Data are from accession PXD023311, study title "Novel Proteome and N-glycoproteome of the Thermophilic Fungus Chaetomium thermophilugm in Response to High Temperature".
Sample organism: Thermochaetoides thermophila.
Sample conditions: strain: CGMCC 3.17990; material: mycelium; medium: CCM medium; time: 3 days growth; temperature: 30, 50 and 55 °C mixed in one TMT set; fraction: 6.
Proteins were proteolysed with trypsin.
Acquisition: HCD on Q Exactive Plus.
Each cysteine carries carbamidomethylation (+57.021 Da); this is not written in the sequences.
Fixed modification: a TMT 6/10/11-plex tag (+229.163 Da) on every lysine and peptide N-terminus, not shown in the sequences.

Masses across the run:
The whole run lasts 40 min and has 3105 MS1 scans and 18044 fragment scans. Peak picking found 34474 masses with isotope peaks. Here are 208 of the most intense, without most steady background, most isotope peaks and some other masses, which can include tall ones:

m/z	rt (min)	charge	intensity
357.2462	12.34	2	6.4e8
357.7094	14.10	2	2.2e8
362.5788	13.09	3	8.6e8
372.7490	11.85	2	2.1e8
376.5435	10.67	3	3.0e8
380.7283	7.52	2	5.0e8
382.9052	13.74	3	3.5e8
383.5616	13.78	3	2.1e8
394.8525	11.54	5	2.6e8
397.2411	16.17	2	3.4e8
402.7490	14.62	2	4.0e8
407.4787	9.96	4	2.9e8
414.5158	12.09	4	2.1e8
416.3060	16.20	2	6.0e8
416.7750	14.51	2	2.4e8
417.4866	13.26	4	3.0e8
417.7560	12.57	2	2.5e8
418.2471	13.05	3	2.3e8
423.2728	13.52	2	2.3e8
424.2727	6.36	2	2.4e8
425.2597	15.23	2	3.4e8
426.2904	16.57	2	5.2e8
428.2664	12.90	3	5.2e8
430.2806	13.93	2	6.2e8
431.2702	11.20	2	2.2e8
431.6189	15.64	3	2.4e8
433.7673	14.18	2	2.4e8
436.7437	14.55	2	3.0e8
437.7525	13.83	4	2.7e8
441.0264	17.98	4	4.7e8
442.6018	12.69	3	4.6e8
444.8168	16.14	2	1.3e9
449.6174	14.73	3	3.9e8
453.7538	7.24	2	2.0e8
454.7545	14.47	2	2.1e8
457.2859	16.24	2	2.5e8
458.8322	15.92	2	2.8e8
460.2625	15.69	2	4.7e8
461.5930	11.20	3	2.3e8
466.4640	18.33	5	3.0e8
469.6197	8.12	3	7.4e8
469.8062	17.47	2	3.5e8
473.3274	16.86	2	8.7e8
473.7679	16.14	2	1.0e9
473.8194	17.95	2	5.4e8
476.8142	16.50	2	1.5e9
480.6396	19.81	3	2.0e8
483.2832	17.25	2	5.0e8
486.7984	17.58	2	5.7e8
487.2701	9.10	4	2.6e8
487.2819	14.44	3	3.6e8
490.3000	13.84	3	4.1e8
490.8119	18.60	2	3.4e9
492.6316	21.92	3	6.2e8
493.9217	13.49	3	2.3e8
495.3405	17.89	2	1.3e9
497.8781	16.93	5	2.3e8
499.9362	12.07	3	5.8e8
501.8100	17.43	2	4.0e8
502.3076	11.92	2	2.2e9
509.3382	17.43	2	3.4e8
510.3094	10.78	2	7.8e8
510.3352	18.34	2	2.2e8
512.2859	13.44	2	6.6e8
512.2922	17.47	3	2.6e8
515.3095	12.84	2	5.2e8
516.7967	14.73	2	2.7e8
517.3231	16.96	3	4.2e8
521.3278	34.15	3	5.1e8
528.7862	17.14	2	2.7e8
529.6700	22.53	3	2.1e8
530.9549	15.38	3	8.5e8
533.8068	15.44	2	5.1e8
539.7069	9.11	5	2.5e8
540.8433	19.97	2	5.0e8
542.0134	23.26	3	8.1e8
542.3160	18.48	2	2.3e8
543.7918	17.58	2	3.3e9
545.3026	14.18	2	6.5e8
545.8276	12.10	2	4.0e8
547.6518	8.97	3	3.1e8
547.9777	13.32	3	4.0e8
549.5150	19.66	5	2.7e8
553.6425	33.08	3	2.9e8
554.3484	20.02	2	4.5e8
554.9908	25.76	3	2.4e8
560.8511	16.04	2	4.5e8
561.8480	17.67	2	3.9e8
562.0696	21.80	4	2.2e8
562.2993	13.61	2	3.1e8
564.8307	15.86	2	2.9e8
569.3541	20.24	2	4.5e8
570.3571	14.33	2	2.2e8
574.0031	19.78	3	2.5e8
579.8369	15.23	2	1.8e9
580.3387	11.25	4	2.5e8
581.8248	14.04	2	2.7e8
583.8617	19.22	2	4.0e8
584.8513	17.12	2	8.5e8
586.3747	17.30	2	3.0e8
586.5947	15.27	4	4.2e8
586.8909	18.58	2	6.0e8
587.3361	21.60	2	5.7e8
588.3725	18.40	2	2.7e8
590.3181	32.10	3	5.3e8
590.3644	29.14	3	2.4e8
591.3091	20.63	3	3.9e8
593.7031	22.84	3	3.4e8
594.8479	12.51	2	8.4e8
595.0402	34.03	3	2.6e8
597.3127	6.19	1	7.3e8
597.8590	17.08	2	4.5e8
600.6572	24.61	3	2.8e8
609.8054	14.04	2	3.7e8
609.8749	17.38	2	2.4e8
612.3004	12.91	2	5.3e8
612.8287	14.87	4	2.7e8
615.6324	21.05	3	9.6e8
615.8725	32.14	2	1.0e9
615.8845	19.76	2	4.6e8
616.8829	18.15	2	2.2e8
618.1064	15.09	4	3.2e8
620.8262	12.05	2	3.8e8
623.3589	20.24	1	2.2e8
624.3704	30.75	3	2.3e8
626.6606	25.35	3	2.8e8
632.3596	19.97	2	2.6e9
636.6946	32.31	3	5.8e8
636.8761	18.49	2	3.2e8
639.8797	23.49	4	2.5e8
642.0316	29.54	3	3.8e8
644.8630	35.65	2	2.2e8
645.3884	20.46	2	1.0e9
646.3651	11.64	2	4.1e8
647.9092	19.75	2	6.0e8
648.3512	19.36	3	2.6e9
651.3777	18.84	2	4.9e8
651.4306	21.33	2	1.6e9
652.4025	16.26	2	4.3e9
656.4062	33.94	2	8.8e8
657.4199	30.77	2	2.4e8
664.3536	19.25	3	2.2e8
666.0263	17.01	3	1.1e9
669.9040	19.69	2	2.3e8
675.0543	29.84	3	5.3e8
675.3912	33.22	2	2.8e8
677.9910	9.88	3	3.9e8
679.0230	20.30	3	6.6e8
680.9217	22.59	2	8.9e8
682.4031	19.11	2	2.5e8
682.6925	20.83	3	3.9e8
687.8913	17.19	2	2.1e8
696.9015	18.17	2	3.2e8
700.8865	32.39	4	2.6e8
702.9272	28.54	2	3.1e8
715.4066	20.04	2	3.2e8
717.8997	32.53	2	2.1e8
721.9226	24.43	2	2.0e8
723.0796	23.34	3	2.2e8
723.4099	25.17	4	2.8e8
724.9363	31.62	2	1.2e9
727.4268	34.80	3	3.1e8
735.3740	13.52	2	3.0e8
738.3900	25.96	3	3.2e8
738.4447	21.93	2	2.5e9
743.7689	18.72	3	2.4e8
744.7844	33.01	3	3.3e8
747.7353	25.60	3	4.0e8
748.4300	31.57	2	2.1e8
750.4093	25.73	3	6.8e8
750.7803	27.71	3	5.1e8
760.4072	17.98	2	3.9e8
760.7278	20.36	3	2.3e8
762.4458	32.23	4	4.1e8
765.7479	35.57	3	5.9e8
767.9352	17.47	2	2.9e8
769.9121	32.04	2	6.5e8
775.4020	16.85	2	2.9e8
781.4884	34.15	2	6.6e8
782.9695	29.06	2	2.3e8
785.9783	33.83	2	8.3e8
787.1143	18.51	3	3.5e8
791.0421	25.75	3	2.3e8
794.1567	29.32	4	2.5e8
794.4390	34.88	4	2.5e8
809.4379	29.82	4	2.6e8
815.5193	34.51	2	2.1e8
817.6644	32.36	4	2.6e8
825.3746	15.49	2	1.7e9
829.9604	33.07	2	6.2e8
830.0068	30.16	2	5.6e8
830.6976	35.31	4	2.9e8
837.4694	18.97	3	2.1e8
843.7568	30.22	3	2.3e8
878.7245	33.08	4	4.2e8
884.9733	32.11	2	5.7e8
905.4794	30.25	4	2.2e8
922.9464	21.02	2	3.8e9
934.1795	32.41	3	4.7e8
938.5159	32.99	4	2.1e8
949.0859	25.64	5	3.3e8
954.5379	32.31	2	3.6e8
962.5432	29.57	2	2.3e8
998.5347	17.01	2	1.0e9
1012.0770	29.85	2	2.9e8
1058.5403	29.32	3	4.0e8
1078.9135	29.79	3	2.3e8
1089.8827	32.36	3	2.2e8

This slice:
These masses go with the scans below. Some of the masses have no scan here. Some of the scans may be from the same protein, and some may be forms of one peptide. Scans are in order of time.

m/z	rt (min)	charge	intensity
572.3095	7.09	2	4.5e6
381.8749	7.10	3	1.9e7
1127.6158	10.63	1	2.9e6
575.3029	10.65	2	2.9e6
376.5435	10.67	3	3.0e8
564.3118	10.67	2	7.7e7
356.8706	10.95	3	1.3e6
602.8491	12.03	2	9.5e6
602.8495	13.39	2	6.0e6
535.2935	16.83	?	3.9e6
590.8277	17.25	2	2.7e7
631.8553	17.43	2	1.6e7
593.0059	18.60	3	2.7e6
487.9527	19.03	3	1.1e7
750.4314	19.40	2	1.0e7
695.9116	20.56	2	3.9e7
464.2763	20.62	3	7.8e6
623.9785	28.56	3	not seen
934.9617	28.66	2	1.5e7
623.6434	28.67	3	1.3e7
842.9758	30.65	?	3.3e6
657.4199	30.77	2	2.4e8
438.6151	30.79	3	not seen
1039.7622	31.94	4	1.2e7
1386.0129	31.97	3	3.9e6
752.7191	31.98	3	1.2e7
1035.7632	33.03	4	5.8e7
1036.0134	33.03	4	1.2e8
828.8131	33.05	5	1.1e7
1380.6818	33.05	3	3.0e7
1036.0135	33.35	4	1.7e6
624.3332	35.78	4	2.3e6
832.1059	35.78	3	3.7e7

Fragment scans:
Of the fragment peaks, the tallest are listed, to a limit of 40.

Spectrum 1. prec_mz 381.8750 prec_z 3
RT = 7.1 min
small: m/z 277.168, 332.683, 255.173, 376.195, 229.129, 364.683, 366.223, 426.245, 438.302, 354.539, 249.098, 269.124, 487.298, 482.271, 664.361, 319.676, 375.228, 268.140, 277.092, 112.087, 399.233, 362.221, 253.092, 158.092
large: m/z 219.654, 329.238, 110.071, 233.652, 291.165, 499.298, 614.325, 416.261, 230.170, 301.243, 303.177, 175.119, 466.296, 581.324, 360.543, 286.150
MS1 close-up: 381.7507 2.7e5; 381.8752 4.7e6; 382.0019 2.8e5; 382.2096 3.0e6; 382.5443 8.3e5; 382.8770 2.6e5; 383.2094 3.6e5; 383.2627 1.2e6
Peaks accounted for:
  175.119 y1 +R
  303.177 y2 +Q
  416.261 y3 +I
  329.238 b1 +V
  466.296 b2 +H
  233.652 b2^2
  581.324 b3 +D
  291.165 b3^2
  364.683 b4^2 +M[Oxidation]
  158.092 y1-17
  286.150 y2-17
  399.233 y3-17
  499.298 y4-64
  614.325 y5-64
  664.361 b4-64
  301.243 a1
  438.302 a2
  360.543 precursor-64^3
  253.092 internal HD
  110.071 imm. H
  112.087 imm. R-17
  230.170 tag ion
Top hit: VHDM[Oxidation]IQR (confidence 99%)

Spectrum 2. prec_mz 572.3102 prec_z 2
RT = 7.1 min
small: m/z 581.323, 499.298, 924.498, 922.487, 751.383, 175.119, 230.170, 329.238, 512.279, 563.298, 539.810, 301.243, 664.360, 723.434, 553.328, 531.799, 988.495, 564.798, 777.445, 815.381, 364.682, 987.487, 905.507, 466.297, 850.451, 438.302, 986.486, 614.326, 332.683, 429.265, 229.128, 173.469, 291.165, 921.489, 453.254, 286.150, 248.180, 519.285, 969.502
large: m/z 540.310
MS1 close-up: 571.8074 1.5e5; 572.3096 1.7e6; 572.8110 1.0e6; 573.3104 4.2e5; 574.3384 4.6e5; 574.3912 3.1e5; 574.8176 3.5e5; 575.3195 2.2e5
The same neutral mass as scan 1, in a different charge state and at about the same time. Shared peaks include that scan's b1, b2, b3, b4^2 and y1.
Peaks accounted for:
  175.119 y1 +R
  563.298 y4 +M[Oxidation]IQ
  815.381 y6 +HD
  329.238 b1 +V
  466.297 b2 +H
  581.323 b3 +D
  364.682 b4^2 +M[Oxidation]
  969.502 b6 +IQ
  286.150 y2-17
  499.298 y4-64
  614.326 y5-64
  751.383 y6-64
  664.360 b4-64
  777.445 b5-64
  905.507 b6-64
  301.243 a1
  438.302 a2
  553.328 a3
  540.310 precursor-64^2
  230.170 tag ion
Top hit: VHDM[Oxidation]IQR (confidence 99%)

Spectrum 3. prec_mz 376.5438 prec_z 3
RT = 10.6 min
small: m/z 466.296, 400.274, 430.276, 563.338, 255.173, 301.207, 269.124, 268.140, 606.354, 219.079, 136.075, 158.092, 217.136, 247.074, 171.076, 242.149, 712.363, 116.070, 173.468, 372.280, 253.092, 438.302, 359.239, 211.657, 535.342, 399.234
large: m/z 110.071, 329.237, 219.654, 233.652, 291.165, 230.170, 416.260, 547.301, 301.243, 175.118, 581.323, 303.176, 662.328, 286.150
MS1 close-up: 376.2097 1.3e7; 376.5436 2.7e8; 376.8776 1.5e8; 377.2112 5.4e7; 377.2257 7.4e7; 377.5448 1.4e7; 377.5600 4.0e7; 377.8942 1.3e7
Relative to scan 1, this peptide measures about 15.99 Da lighter. Shared peaks include scan 1's b1, b2, b2^2, b3, b3^2, y1, y2 and y3.
Peaks accounted for:
  175.118 y1 +R
  303.176 y2 +Q
  416.260 y3 +I
  547.301 y4 +M
  662.328 y5 +D
  329.237 b1 +V
  466.296 b2 +H
  233.652 b2^2
  581.323 b3 +D
  291.165 b3^2
  712.363 b4 +M
  158.092 y1-17
  286.150 y2-17
  399.234 y3-17
  301.243 a1
  438.302 a2
  219.079 internal DM-28
  242.149 internal IQ
  247.074 internal DM
  253.092 internal HD
  110.071 imm. H
  230.170 tag ion
Top hit: VHDMIQR (confidence 99%)

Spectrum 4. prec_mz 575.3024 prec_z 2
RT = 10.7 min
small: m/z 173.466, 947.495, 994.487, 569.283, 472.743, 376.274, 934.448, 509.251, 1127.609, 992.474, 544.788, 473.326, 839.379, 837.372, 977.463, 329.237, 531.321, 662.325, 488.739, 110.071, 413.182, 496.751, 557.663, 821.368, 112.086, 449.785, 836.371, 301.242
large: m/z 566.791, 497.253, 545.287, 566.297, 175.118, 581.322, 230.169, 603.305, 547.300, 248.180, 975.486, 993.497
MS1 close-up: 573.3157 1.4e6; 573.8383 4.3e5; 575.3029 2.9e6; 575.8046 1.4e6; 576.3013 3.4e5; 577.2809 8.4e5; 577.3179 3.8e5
Compared with scan 3, this peptide measures about 21.98 Da heavier. Recurring here: that scan's b1, y1 and y4. Shifted by that mass: that scan's b3 to 603.305.
Peaks accounted for:
  175.118 y1 +R
  547.300 y4 +MIQ
  821.368 y6 +HD[Cation:Na]
  329.237 b1 +V
  603.305 b3 +HD[Cation:Na]
  975.486 b6 +MIQ
  301.242 a1
  947.495 a6
  566.297 precursor-18^2
  566.791 precursor-17^2
  110.071 imm. H
  112.086 imm. R-17
  230.169 tag ion
Top hit: VHDMIQR + a sodium ion in place of a proton (+21.982 Da) (site open) (confidence 85%)

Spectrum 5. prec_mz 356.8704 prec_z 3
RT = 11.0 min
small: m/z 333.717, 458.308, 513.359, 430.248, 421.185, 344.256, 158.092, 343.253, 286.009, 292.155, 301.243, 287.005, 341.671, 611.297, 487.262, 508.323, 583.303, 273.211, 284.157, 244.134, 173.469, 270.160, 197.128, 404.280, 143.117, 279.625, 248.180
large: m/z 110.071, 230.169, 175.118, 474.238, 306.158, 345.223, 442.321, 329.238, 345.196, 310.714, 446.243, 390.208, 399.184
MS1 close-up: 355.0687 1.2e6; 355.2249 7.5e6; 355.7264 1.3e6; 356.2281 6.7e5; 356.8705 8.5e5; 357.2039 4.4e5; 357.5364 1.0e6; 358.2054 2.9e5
Peaks accounted for:
  175.118 y1 +R
  345.223 y3 +GL
  458.308 y4 +I
  345.196 b1 +D
  474.238 b2 +E
  611.297 b3 +H
  158.092 y1-17
  446.243 a2
  583.303 a3
  110.071 imm. H
  230.169 tag ion
Top hit: DEHIGLR (confidence 98%)

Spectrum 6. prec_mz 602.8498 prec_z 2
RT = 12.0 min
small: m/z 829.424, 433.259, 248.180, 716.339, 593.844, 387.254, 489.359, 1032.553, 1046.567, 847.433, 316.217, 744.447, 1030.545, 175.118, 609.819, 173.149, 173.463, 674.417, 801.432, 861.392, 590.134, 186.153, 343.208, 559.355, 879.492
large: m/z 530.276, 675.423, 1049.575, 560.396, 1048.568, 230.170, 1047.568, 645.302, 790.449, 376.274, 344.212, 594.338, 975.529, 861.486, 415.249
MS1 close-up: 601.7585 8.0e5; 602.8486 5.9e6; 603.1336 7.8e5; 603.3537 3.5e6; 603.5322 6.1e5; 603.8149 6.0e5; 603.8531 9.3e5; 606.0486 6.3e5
Peaks accounted for:
  376.274 y1 +K
  489.359 y2 +L
  560.396 y3 +A
  675.423 y4 +D
  790.449 y5 +N[Deamidated]
  861.486 y6 +A
  344.212 b1 +N
  415.249 b2 +A
  530.276 b3 +N[Deamidated]
  645.302 b4 +D
  716.339 b5 +A
  829.424 b6 +L
  316.217 a1
  387.254 a2
  801.432 a6
  593.844 precursor-18^2
  594.338 precursor-17^2
  230.170 tag ion
Top hit: NAN[Deamidated]DALK (confidence 99%)

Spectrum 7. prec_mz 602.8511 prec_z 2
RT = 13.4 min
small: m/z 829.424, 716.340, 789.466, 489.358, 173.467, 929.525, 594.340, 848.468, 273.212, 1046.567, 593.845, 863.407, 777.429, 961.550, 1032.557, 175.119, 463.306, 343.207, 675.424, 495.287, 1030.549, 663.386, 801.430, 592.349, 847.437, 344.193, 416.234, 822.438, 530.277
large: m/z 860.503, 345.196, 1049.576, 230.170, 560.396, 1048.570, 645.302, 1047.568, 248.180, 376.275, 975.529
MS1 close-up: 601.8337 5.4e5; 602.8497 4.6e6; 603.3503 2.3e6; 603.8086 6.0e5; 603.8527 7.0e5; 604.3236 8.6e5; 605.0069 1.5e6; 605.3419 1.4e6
The same precursor as scan 6. A modification may sit on another residue here, which would move the fragments between the two sites. Shared peaks include scan 6's b3, b4, b5, b6, y1, y2, y3 and y4.
Peaks accounted for:
  376.275 y1 +K
  489.358 y2 +L
  560.396 y3 +A
  675.424 y4 +D
  789.466 y5 +N
  860.503 y6 +A
  345.196 b1 +N[Deamidated]
  416.234 b2 +A
  530.277 b3 +N
  645.302 b4 +D
  716.340 b5 +A
  829.424 b6 +L
  801.430 a6
  593.845 precursor-18^2
  594.340 precursor-17^2
  230.170 tag ion
Top hit: N[Deamidated]ANDALK (confidence 99%)

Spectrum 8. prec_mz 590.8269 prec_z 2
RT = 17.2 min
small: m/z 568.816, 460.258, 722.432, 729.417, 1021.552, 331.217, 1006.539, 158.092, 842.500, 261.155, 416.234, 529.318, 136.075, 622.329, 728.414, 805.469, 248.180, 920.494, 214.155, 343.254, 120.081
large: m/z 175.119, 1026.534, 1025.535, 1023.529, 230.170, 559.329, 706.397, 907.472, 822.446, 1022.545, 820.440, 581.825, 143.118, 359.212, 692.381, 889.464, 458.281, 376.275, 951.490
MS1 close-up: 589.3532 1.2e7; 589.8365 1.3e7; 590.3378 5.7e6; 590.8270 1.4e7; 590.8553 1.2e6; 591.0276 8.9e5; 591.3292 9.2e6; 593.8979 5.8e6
Peaks accounted for:
  175.119 y1 +R
  622.329 y5
  822.446 y7 +TV
  359.212 b1 +E
  460.258 b2 +T
  559.329 b3 +V
  706.397 b4 +F
  820.440 b5 +N
  907.472 b6 +S
  1006.539 b7 +V
  158.092 y1-17
  889.464 b6-18
  331.217 a1
  581.825 precursor-18^2
  120.081 imm. F
  230.170 tag ion
Top hit: ETVFNSVR (confidence 99%)

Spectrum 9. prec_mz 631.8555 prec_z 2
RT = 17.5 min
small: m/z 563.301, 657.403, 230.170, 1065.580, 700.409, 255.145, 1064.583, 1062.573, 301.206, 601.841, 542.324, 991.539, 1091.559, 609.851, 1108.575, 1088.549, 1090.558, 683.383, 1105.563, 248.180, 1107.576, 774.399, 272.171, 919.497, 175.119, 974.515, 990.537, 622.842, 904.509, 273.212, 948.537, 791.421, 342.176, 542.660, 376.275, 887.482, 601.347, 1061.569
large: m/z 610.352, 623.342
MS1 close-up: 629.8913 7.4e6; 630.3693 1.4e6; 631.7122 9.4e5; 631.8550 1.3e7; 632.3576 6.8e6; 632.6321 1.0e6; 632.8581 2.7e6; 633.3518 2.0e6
Peaks accounted for:
  175.119 y1 +R
  272.171 y2 +P
  791.421 y6
  601.347 b3 +EIE
  904.509 b5 +RF
  991.539 b6 +S
  255.145 y2-17
  342.176 y3-17
  774.399 y6-17
  887.482 b5-17
  974.515 b6-17
  622.842 precursor-18^2
  623.342 precursor-17^2
  230.170 tag ion
Top hit: EIERFSPR (confidence 98%)

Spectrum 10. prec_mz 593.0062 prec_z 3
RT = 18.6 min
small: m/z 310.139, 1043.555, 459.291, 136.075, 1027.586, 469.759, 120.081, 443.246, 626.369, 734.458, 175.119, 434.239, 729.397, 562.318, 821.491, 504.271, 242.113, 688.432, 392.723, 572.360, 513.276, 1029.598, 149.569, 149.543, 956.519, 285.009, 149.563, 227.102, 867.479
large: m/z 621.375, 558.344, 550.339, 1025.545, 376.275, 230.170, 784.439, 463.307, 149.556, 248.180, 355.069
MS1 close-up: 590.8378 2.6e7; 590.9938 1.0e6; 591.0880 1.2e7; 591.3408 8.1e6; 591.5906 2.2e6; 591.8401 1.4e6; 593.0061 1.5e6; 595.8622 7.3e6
Peaks accounted for:
  376.275 y1 +K
  463.307 y2 +S
  550.339 y3 +S
  621.375 y4 +A
  734.458 y5 +I
  821.491 y6 +S
  558.344 b3 +TLN
  784.439 b5 +PE
  956.519 b7 +TA
  1043.555 b8 +S
  867.479 b6-18
  1025.545 b8-18
  227.102 internal PE
  230.170 tag ion
Top hit: TLNPETASIASSK (confidence 99%)

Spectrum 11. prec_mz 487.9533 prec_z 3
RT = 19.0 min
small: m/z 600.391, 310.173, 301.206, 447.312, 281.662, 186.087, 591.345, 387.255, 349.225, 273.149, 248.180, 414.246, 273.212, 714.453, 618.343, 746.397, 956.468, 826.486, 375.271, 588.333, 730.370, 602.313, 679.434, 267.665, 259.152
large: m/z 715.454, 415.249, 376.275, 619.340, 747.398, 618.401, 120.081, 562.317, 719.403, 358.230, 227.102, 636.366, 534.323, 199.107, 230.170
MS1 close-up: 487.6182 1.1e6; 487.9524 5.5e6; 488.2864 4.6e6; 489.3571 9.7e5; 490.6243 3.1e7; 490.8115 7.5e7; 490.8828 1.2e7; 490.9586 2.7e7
Peaks accounted for: -
Top hit: no peptide assigned

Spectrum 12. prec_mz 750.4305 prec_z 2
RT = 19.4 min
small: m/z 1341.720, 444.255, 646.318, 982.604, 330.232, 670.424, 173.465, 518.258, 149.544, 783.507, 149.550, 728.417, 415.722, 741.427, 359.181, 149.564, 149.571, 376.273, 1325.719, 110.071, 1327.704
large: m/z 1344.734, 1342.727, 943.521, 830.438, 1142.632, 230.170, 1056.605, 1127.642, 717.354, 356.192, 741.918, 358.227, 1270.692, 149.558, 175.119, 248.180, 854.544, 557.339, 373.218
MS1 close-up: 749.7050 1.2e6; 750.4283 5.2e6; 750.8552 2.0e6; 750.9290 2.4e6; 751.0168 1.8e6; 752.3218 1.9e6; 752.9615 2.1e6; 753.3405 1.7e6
Peaks accounted for:
  175.119 y1 +R
  373.218 y3 +PT
  444.255 y4 +A
  557.339 y5 +L
  670.424 y6 +I
  783.507 y7 +L
  854.544 y8 +A
  982.604 y9 +Q
  1142.632 y10 +C
  358.227 b1 +Q
  518.258 b2 +C
  646.318 b3 +Q
  717.354 b4 +A
  830.438 b5 +L
  943.521 b6 +I
  1056.605 b7 +L
  1127.642 b8 +A
  356.192 y3-17
  330.232 a1
  741.427 precursor-18^2
  741.918 precursor-17^2
  230.170 tag ion
Top hit: QCQALILAPTR (confidence 99%)

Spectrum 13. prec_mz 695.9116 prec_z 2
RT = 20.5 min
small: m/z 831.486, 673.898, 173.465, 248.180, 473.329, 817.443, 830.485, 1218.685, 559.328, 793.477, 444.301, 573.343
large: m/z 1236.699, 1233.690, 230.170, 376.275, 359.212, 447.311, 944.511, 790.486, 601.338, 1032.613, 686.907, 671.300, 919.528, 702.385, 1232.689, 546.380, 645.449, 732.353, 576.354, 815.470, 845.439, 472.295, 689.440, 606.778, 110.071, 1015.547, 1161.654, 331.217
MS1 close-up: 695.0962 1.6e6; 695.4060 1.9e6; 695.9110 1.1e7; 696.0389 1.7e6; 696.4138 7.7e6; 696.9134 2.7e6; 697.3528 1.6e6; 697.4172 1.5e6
Peaks accounted for:
  376.275 y1 +K
  447.311 y2 +A
  576.354 y3 +E
  689.440 y4 +L
  790.486 y5 +T
  919.528 y6 +E
  1032.613 y7 +L
  359.212 b1 +E
  472.295 b2 +L
  601.338 b3 +E
  702.385 b4 +T
  815.470 b5 +L
  944.511 b6 +E
  1015.547 b7 +A
  559.328 y3-17
  331.217 a1
  444.301 a2
  573.343 a3
  686.907 precursor-18^2
  230.170 tag ion
Top hit: ELETLEAK (confidence 99%)

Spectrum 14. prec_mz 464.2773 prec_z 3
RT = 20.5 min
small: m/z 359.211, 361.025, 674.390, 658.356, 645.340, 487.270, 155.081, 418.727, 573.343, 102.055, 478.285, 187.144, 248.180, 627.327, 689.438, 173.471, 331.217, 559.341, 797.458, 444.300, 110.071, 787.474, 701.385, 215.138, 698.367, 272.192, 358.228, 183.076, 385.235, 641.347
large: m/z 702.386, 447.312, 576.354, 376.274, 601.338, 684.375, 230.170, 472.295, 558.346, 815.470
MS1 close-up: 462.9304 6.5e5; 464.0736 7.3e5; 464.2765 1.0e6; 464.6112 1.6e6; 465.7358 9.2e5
The same neutral mass as scan 13, in a different charge state and at about the same time. The peaks in common include that scan's b2, b3, b4, b5, y1, y2, y3 and y4.
Peaks accounted for:
  376.274 y1 +K
  447.312 y2 +A
  576.354 y3 +E
  689.438 y4 +L
  359.211 b1 +E
  472.295 b2 +L
  601.338 b3 +E
  702.386 b4 +T
  815.470 b5 +L
  558.346 y3-18
  684.375 b4-18
  797.458 b5-18
  331.217 a1
  444.300 a2
  573.343 a3
  674.390 a4
  787.474 a5
  187.144 internal TL-28
  215.138 internal TL
  102.055 imm. E
  230.170 tag ion
Top hit: ELETLEAK (confidence 99%)

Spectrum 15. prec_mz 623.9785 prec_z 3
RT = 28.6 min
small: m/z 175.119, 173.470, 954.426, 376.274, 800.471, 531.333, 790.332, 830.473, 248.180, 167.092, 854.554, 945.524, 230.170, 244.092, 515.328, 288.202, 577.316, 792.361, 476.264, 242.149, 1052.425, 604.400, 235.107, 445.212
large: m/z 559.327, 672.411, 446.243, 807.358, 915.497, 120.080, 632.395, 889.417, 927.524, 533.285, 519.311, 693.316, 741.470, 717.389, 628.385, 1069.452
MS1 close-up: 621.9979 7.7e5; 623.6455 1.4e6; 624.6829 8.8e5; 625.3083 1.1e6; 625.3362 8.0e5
Peaks accounted for:
  175.119 y1 +R
  288.202 y2 +L
  476.264 y4 +GM
  533.285 y5 +G
  693.316 y6 +C
  807.358 y7 +N
  954.426 y8 +F
  1069.452 y9 +D
  446.243 b2 +SE
  559.327 b3 +I
  672.411 b4 +L
  800.471 b5 +Q
  915.497 b6 +D
  790.332 y7-17
  1052.425 y9-17
  531.333 a3
  242.149 internal LQ
  244.092 internal QD
  120.080 imm. F
  230.170 tag ion
Top hit: SEILQDFNCGGMLR at M+1 (confidence 99%)

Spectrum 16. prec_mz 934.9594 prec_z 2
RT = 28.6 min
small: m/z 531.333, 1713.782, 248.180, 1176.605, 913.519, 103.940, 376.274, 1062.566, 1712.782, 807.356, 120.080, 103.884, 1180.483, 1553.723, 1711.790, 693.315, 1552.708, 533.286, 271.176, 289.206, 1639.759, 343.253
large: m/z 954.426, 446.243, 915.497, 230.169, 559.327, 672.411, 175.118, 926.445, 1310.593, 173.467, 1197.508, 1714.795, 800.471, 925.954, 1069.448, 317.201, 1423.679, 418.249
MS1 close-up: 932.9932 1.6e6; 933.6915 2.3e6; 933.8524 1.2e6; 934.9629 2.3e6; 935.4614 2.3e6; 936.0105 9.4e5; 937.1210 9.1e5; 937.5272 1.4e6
Peaks accounted for:
  175.118 y1 +R
  533.286 y5
  693.315 y6 +C
  807.356 y7 +N
  954.426 y8 +F
  1069.448 y9 +D
  1197.508 y10 +Q
  1310.593 y11 +L
  1423.679 y12 +I
  1552.708 y13 +E
  317.201 b1 +S
  446.243 b2 +E
  559.327 b3 +I
  672.411 b4 +L
  800.471 b5 +Q
  915.497 b6 +D
  1062.566 b7 +F
  1176.605 b8 +N
  271.176 y2-17
  1180.483 y10-17
  289.206 a1
  418.249 a2
  531.333 a3
  925.954 precursor-18^2
  926.445 precursor-17^2
  120.080 imm. F
  230.169 tag ion
  1553.723 y13+i
Top hit: SEILQDFNCGGMLR (confidence 99%)

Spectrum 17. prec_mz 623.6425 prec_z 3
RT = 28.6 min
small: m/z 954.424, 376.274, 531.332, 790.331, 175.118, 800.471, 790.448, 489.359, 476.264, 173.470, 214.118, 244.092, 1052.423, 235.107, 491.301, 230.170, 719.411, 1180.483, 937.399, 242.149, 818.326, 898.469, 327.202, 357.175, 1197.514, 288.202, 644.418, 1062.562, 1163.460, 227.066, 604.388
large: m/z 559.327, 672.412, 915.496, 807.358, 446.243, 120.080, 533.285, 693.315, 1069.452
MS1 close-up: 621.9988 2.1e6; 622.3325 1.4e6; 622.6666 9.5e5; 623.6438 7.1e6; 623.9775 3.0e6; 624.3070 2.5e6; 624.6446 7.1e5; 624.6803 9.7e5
Same neutral mass as scan 16, in a different charge state and at about the same time. Shared peaks include that scan's b7, y1, y5, y6, y7, y8, y9 and y10.
Peaks accounted for:
  175.118 y1 +R
  288.202 y2 +L
  476.264 y4 +GM
  533.285 y5 +G
  693.315 y6 +C
  807.358 y7 +N
  954.424 y8 +F
  1069.452 y9 +D
  1197.514 y10 +Q
  446.243 b2 +SE
  559.327 b3 +I
  672.412 b4 +L
  800.471 b5 +Q
  915.496 b6 +D
  1062.562 b7 +F
  790.331 y7-17
  937.399 y8-17
  1052.423 y9-17
  1180.483 y10-17
  898.469 b6-17
  531.332 a3
  644.418 a4
  242.149 internal LQ
  244.092 internal QD
  357.175 internal LQD
  120.080 imm. F
  230.170 tag ion
Top hit: SEILQDFNCGGMLR (confidence 99%)

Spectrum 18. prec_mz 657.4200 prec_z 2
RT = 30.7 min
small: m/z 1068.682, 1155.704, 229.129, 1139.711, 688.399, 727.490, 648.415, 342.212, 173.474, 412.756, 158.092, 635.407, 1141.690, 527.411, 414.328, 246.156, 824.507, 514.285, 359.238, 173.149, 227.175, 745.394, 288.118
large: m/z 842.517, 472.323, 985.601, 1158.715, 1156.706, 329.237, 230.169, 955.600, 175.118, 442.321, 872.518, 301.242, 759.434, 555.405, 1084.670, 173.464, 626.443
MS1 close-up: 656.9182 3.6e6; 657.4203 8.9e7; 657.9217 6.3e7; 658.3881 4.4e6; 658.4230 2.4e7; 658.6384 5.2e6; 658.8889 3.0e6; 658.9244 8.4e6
Peaks accounted for:
  175.118 y1 +R
  246.156 y2 +A
  359.238 y3 +L
  472.323 y4 +L
  688.399 y6 +TD
  759.434 y7 +A
  872.518 y8 +I
  985.601 y9 +L
  329.237 b1 +V
  442.321 b2 +L
  555.405 b3 +I
  626.443 b4 +A
  727.490 b5 +T
  842.517 b6 +D
  955.600 b7 +L
  1068.682 b8 +L
  1139.711 b9 +A
  158.092 y1-17
  229.129 y2-17
  342.212 y3-17
  824.507 b6-18
  301.242 a1
  414.328 a2
  527.411 a3
  648.415 precursor-18^2
  227.175 internal LI
  288.118 internal ATD
  230.169 tag ion
Top hit: VLIATDLLAR (confidence 99%)

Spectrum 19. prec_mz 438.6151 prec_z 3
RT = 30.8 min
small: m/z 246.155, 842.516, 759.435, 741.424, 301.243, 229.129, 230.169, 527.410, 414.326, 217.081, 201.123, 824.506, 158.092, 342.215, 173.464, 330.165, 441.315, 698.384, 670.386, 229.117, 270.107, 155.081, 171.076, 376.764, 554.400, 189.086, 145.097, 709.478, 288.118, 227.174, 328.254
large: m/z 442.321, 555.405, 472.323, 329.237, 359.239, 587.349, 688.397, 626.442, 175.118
The same neutral mass as scan 18, at another charge and at about the same time. Shared peaks include that scan's b4, b6, y1, y2, y3, y4, y6 and y7.
Peaks accounted for:
  175.118 y1 +R
  246.155 y2 +A
  359.239 y3 +L
  472.323 y4 +L
  587.349 y5 +D
  688.397 y6 +T
  759.435 y7 +A
  329.237 b1 +V
  442.321 b2 +L
  555.405 b3 +I
  626.442 b4 +A
  842.516 b6 +TD
  158.092 y1-17
  229.129 y2-17
  342.215 y3-17
  670.386 y6-18
  741.424 y7-18
  709.478 b5-18
  824.506 b6-18
  301.243 a1
  414.326 a2
  527.410 a3
  189.086 internal TD-28
  201.123 internal DL-28
  217.081 internal TD
  227.174 internal LI
  229.117 internal DL
  270.107 internal ATD-18
  288.118 internal ATD
  330.165 internal TDL
  230.169 tag ion
Top hit: VLIATDLLAR (confidence 99%)

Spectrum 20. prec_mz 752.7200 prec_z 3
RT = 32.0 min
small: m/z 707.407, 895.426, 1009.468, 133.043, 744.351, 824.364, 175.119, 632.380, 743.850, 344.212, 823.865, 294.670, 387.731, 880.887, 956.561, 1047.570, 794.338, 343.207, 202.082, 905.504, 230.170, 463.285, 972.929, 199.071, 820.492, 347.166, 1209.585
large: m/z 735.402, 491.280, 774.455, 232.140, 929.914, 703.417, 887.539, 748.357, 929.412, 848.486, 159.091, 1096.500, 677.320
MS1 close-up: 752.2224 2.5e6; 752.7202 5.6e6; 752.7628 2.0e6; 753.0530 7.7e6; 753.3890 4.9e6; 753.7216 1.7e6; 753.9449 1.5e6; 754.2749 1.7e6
Peaks accounted for:
  175.119 y1 +R
  677.320 y6
  748.357 y7 +A
  895.426 y8 +F
  1009.468 y9 +N
  1096.500 y10 +S
  1209.585 y11 +L
  632.380 b4
  703.417 b5 +A
  774.455 b6 +A
  887.539 b7 +L
  1047.570 b8 +C
  133.043 imm. C(cam)
  230.170 tag ion
Top hit: STLTAALCLSNFASQASER (confidence 99%)

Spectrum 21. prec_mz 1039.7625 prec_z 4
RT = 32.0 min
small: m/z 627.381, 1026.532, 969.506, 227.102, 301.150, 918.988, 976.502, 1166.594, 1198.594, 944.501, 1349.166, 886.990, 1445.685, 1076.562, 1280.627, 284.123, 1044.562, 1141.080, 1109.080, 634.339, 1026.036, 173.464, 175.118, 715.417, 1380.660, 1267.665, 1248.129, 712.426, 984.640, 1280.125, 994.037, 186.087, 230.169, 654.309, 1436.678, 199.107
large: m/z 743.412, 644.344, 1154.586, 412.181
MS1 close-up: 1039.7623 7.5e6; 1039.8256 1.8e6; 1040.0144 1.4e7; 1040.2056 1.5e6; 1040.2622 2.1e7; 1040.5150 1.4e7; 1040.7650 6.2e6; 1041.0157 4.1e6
Peaks accounted for:
  175.118 y1 +R
  627.381 y5
  984.640 y6 +K
  918.988 y13^2
  976.502 y14^2 +D
  1026.036 y15^2 +V
  1076.562 y16^2 +T
  1141.080 y17^2 +E
  1198.594 y18^2 +D
  1280.125 y19^2 +Y
  1380.660 y21^2 +SN
  644.344 b4
  743.412 b5 +V
  969.506 b7 +PE
  1026.532 b8 +G
  1154.586 b9 +Q
  1267.665 b10 +I
  886.990 y13-64^2
  944.501 y14-64^2
  994.037 y15-64^2
  1044.562 y16-64^2
  1109.080 y17-64^2
  1166.594 y18-64^2
  1248.129 y19-64^2
  1436.678 y22-17^2
  715.417 a5
  186.087 internal GQ
  199.107 internal PE-28
  227.102 internal PE
  284.123 internal PEG
  412.181 internal PEGQ
  654.309 internal PEGQIE
  230.169 tag ion
  1280.627 y19^2+i
Top hit: GLEDVPEGQIESNYDETVDSFDEM[Oxidation]NLKPELLR (confidence 99%)

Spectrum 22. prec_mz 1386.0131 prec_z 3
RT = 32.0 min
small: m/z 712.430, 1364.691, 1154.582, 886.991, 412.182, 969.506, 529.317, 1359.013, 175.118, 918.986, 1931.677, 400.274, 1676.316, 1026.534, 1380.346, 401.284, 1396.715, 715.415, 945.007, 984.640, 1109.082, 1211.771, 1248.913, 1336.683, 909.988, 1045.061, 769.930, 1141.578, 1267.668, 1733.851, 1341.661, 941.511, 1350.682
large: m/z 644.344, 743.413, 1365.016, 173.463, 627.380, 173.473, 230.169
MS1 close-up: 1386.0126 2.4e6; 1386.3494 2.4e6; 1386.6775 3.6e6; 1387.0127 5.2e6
The same neutral mass as scan 21, in a different charge state and at about the same time. Recurring here: scan 21's b7, b8, b9, b10, y1, y5, y6 and y13^2.
Peaks accounted for:
  175.118 y1 +R
  401.284 y3 +LL
  627.380 y5 +PE
  984.640 y6 +K
  1211.771 y8 +NL
  918.986 y13^2
  400.274 b2 +GL
  529.317 b3 +E
  644.344 b4 +D
  743.413 b5 +V
  969.506 b7 +PE
  1026.534 b8 +G
  1154.582 b9 +Q
  1267.668 b10 +I
  1396.715 b11 +E
  886.991 y13-64^2
  909.988 y13-18^2
  715.415 a5
  941.511 a7
  1380.346 precursor-17^3
  412.182 internal PEGQ
  230.169 tag ion
Top hit: GLEDVPEGQIESNYDETVDSFDEM[Oxidation]NLKPELLR (confidence 90%)

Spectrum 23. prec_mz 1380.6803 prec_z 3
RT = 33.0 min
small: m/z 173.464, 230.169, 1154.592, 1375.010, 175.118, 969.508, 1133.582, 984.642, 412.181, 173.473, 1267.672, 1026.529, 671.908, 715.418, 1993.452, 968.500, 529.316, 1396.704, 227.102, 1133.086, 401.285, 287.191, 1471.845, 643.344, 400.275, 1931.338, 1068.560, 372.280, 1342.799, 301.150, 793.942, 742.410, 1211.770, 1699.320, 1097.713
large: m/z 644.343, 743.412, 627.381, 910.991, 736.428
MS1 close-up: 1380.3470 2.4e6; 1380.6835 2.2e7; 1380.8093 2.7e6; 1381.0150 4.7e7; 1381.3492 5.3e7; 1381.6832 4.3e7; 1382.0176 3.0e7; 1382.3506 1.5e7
Against scan 22, this peptide measures about 16.00 Da lighter. The peaks in common include that scan's b9, b10, b11, y1, y3, y5, y6 and y8. Shifted by that mass, divided by the ion's charge: that scan's y13^2 to 910.991.
Peaks accounted for:
  175.118 y1 +R
  401.285 y3 +LL
  627.381 y5 +PE
  984.642 y6 +K
  1097.713 y7 +L
  1211.770 y8 +N
  1342.799 y9 +M
  671.908 y9^2
  1471.845 y10 +E
  736.428 y10^2
  793.942 y11^2 +D
  910.991 y13^2 +SF
  968.500 y14^2 +D
  1068.560 y16^2 +TV
  1133.086 y17^2 +E
  1699.320 y27^2
  287.191 b1 +G
  400.275 b2 +L
  529.316 b3 +E
  644.343 b4 +D
  743.412 b5 +V
  969.508 b7 +PE
  1026.529 b8 +G
  1154.592 b9 +Q
  1267.672 b10 +I
  1396.704 b11 +E
  372.280 a2
  715.418 a5
  1375.010 precursor-17^3
  227.102 internal PE
  412.181 internal PEGQ
  230.169 tag ion
  1133.582 y17^2+i
Top hit: GLEDVPEGQIESNYDETVDSFDEMNLKPELLR (confidence 99%)

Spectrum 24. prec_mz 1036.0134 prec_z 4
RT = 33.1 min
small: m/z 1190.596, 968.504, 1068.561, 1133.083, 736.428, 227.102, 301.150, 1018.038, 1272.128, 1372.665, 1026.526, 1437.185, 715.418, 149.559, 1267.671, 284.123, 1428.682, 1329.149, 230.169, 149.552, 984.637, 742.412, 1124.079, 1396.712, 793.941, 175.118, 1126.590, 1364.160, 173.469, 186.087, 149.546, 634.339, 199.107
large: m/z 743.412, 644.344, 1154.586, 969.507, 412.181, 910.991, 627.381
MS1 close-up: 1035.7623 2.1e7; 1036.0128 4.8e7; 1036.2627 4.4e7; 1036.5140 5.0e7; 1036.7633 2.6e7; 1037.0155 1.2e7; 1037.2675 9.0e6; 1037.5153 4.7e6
Peaks accounted for:
  175.118 y1 +R
  627.381 y5
  984.637 y6 +K
  736.428 y10^2
  793.941 y11^2 +D
  910.991 y13^2 +SF
  968.504 y14^2 +D
  1018.038 y15^2 +V
  1068.561 y16^2 +T
  1133.083 y17^2 +E
  1190.596 y18^2 +D
  1272.128 y19^2 +Y
  1329.149 y20^2 +N
  1372.665 y21^2 +S
  1437.185 y22^2 +E
  644.344 b4
  743.412 b5 +V
  969.507 b7 +PE
  1026.526 b8 +G
  1154.586 b9 +Q
  1267.671 b10 +I
  1396.712 b11 +E
  1124.079 y17-18^2
  1364.160 y21-17^2
  1428.682 y22-17^2
  715.418 a5
  1126.590 a9
  186.087 internal GQ
  199.107 internal PE-28
  227.102 internal PE
  284.123 internal PEG
  412.181 internal PEGQ
  230.169 tag ion
Top hit: GLEDVPEGQIESNYDETVDSFDEMNLKPELLR at M+1 (confidence 99%)

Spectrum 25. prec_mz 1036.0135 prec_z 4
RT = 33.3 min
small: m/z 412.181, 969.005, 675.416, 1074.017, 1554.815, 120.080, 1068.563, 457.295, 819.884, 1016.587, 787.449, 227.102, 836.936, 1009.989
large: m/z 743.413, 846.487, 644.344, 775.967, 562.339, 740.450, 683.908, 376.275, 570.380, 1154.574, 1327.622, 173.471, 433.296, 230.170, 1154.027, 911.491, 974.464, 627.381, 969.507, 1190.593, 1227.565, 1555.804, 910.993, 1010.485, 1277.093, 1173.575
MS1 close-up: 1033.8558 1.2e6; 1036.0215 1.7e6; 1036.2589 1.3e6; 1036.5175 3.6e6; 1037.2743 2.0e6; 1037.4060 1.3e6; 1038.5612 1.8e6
Peaks accounted for:
  627.381 y5
  910.993 y13^2
  1068.563 y16^2 +TVD
  1190.593 y18^2 +DE
  644.344 b4
  743.413 b5 +V
  969.507 b7 +PE
  412.181 internal PEGQ
  120.080 imm. F
  230.170 tag ion
  911.491 y13^2+i
Top hit: GLEDVPEGQIESNYDETVDSFDEMNLKPELLR at M+1 (confidence 85%)

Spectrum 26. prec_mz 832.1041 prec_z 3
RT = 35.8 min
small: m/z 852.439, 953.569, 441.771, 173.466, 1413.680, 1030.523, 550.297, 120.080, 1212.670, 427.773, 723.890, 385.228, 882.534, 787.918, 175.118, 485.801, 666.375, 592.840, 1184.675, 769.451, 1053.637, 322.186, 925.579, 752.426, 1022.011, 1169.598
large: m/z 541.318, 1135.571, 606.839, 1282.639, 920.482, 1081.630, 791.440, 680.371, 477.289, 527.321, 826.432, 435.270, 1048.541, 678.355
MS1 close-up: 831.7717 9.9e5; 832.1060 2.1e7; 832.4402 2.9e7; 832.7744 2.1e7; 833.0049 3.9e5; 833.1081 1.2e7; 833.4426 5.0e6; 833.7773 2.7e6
Peaks accounted for:
  175.118 y1 +R
  322.186 y2 +F
  435.270 y3 +I
  550.297 y4 +D
  678.355 y5 +Q
  791.440 y6 +L
  920.482 y7 +E
  1048.541 y8 +Q
  1135.571 y9 +S
  1282.639 y10 +F
  1413.680 y11 +M
  769.451 b5
  385.228 b5^2
  882.534 b6 +I
  441.771 b6^2
  953.569 b7 +A
  477.289 b7^2
  1081.630 b8 +Q
  541.318 b8^2
  1212.670 b9 +M
  606.839 b9^2
  680.371 b10^2 +F
  723.890 b11^2 +S
  787.918 b12^2 +Q
  852.439 b13^2 +E
  1030.523 b16^2 +LQD
  752.426 b5-17
  1022.011 b16-17^2
  925.579 a7
  1053.637 a8
  1184.675 a9
  826.432 precursor-17^3
  120.080 imm. F
Top hit: RPQSAIAQMFSQELQDIFR (confidence 99%)

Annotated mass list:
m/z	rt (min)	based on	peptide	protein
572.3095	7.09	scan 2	VHDM[Oxidation]IQR	ATP-dependent RNA helicase eIF4A (G0SGQ7)
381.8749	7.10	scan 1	VHDM[Oxidation]IQR	ATP-dependent RNA helicase eIF4A (G0SGQ7)
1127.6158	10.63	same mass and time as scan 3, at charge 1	VHDMIQR	ATP-dependent RNA helicase eIF4A (G0SGQ7)
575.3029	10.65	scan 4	VHDMIQR plus a sodium ion in place of a proton (+21.982 Da), site not determined	ATP-dependent RNA helicase eIF4A (G0SGQ7)
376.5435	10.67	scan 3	VHDMIQR	ATP-dependent RNA helicase eIF4A (G0SGQ7)
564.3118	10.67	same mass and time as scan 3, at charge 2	VHDMIQR	ATP-dependent RNA helicase eIF4A (G0SGQ7)
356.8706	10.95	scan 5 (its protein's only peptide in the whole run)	DEHIGLR	Regulator of V-ATPase-like protein (G0S053) (rests on one peptide)
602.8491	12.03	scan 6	NAN[Deamidated]DALK	RPS1
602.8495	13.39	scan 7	N[Deamidated]ANDALK	RPS1
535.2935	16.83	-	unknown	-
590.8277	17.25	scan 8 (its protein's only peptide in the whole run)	ETVFNSVR	CTHT_0041430 (rests on one peptide)
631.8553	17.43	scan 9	EIERFSPR	CNH domain-containing protein (G0RY05)
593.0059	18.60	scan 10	TLNPETASIASSK	CNH domain-containing protein (G0RY05)
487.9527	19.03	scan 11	unknown	-
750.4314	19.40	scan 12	QCQALILAPTR	ATP-dependent RNA helicase eIF4A (G0SGQ7)
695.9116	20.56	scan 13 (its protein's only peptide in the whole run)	ELETLEAK	Adenylosuccinate synthetase (G0S6I0) (rests on one peptide)
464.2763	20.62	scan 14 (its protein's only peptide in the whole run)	ELETLEAK	Adenylosuccinate synthetase (G0S6I0) (rests on one peptide)
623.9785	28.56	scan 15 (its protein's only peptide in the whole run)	SEILQDFNCGGMLR at M+1	L-asparaginase-like protein (G0SAB3) (rests on one peptide)
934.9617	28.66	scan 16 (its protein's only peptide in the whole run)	SEILQDFNCGGMLR	L-asparaginase-like protein (G0SAB3) (rests on one peptide)
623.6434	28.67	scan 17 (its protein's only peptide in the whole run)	SEILQDFNCGGMLR	L-asparaginase-like protein (G0SAB3) (rests on one peptide)
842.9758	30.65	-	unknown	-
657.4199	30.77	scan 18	VLIATDLLAR	ATP-dependent RNA helicase eIF4A (G0SGQ7)
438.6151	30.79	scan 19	VLIATDLLAR	ATP-dependent RNA helicase eIF4A (G0SGQ7)
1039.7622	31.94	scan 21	GLEDVPEGQIESNYDETVDSFDEM[Oxidation]NLKPELLR	ATP-dependent RNA helicase eIF4A (G0SGQ7)
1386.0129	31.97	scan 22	GLEDVPEGQIESNYDETVDSFDEM[Oxidation]NLKPELLR	ATP-dependent RNA helicase eIF4A (G0SGQ7)
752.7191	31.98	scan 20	STLTAALCLSNFASQASER	ARP2/3 complex 20 kDa subunit-like protein (G0S0X6)
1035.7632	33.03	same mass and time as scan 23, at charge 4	GLEDVPEGQIESNYDETVDSFDEMNLKPELLR	ATP-dependent RNA helicase eIF4A (G0SGQ7)
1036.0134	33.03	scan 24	GLEDVPEGQIESNYDETVDSFDEMNLKPELLR at M+1	ATP-dependent RNA helicase eIF4A (G0SGQ7)
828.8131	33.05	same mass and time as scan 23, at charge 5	GLEDVPEGQIESNYDETVDSFDEMNLKPELLR	ATP-dependent RNA helicase eIF4A (G0SGQ7)
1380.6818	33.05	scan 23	GLEDVPEGQIESNYDETVDSFDEMNLKPELLR	ATP-dependent RNA helicase eIF4A (G0SGQ7)
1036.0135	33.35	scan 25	GLEDVPEGQIESNYDETVDSFDEMNLKPELLR at M+1	ATP-dependent RNA helicase eIF4A (G0SGQ7)
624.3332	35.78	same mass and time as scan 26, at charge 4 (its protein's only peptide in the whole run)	RPQSAIAQMFSQELQDIFR	Uncharacterized protein (G0S1X7) (rests on one peptide)
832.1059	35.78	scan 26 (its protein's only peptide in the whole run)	RPQSAIAQMFSQELQDIFR	Uncharacterized protein (G0S1X7) (rests on one peptide)

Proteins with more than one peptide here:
- Scans 1, 2, 3, 4, 12, 18, 19, 21, 22, 23, 24 and 25: 4 peptides of ATP-dependent RNA helicase eIF4A (CTHT_0067210, G0SGQ7, Chaetomium thermophilum). These scans cover residues 6-37, 92-102, 153-159 and 316-325 of its 397 residues.
- Scans 9 and 10: 2 peptides of CNH domain-containing protein (CTHT_0004950, G0RY05, Chaetomium thermophilum). These scans cover residues 102-109 and 533-545 of its 999 residues.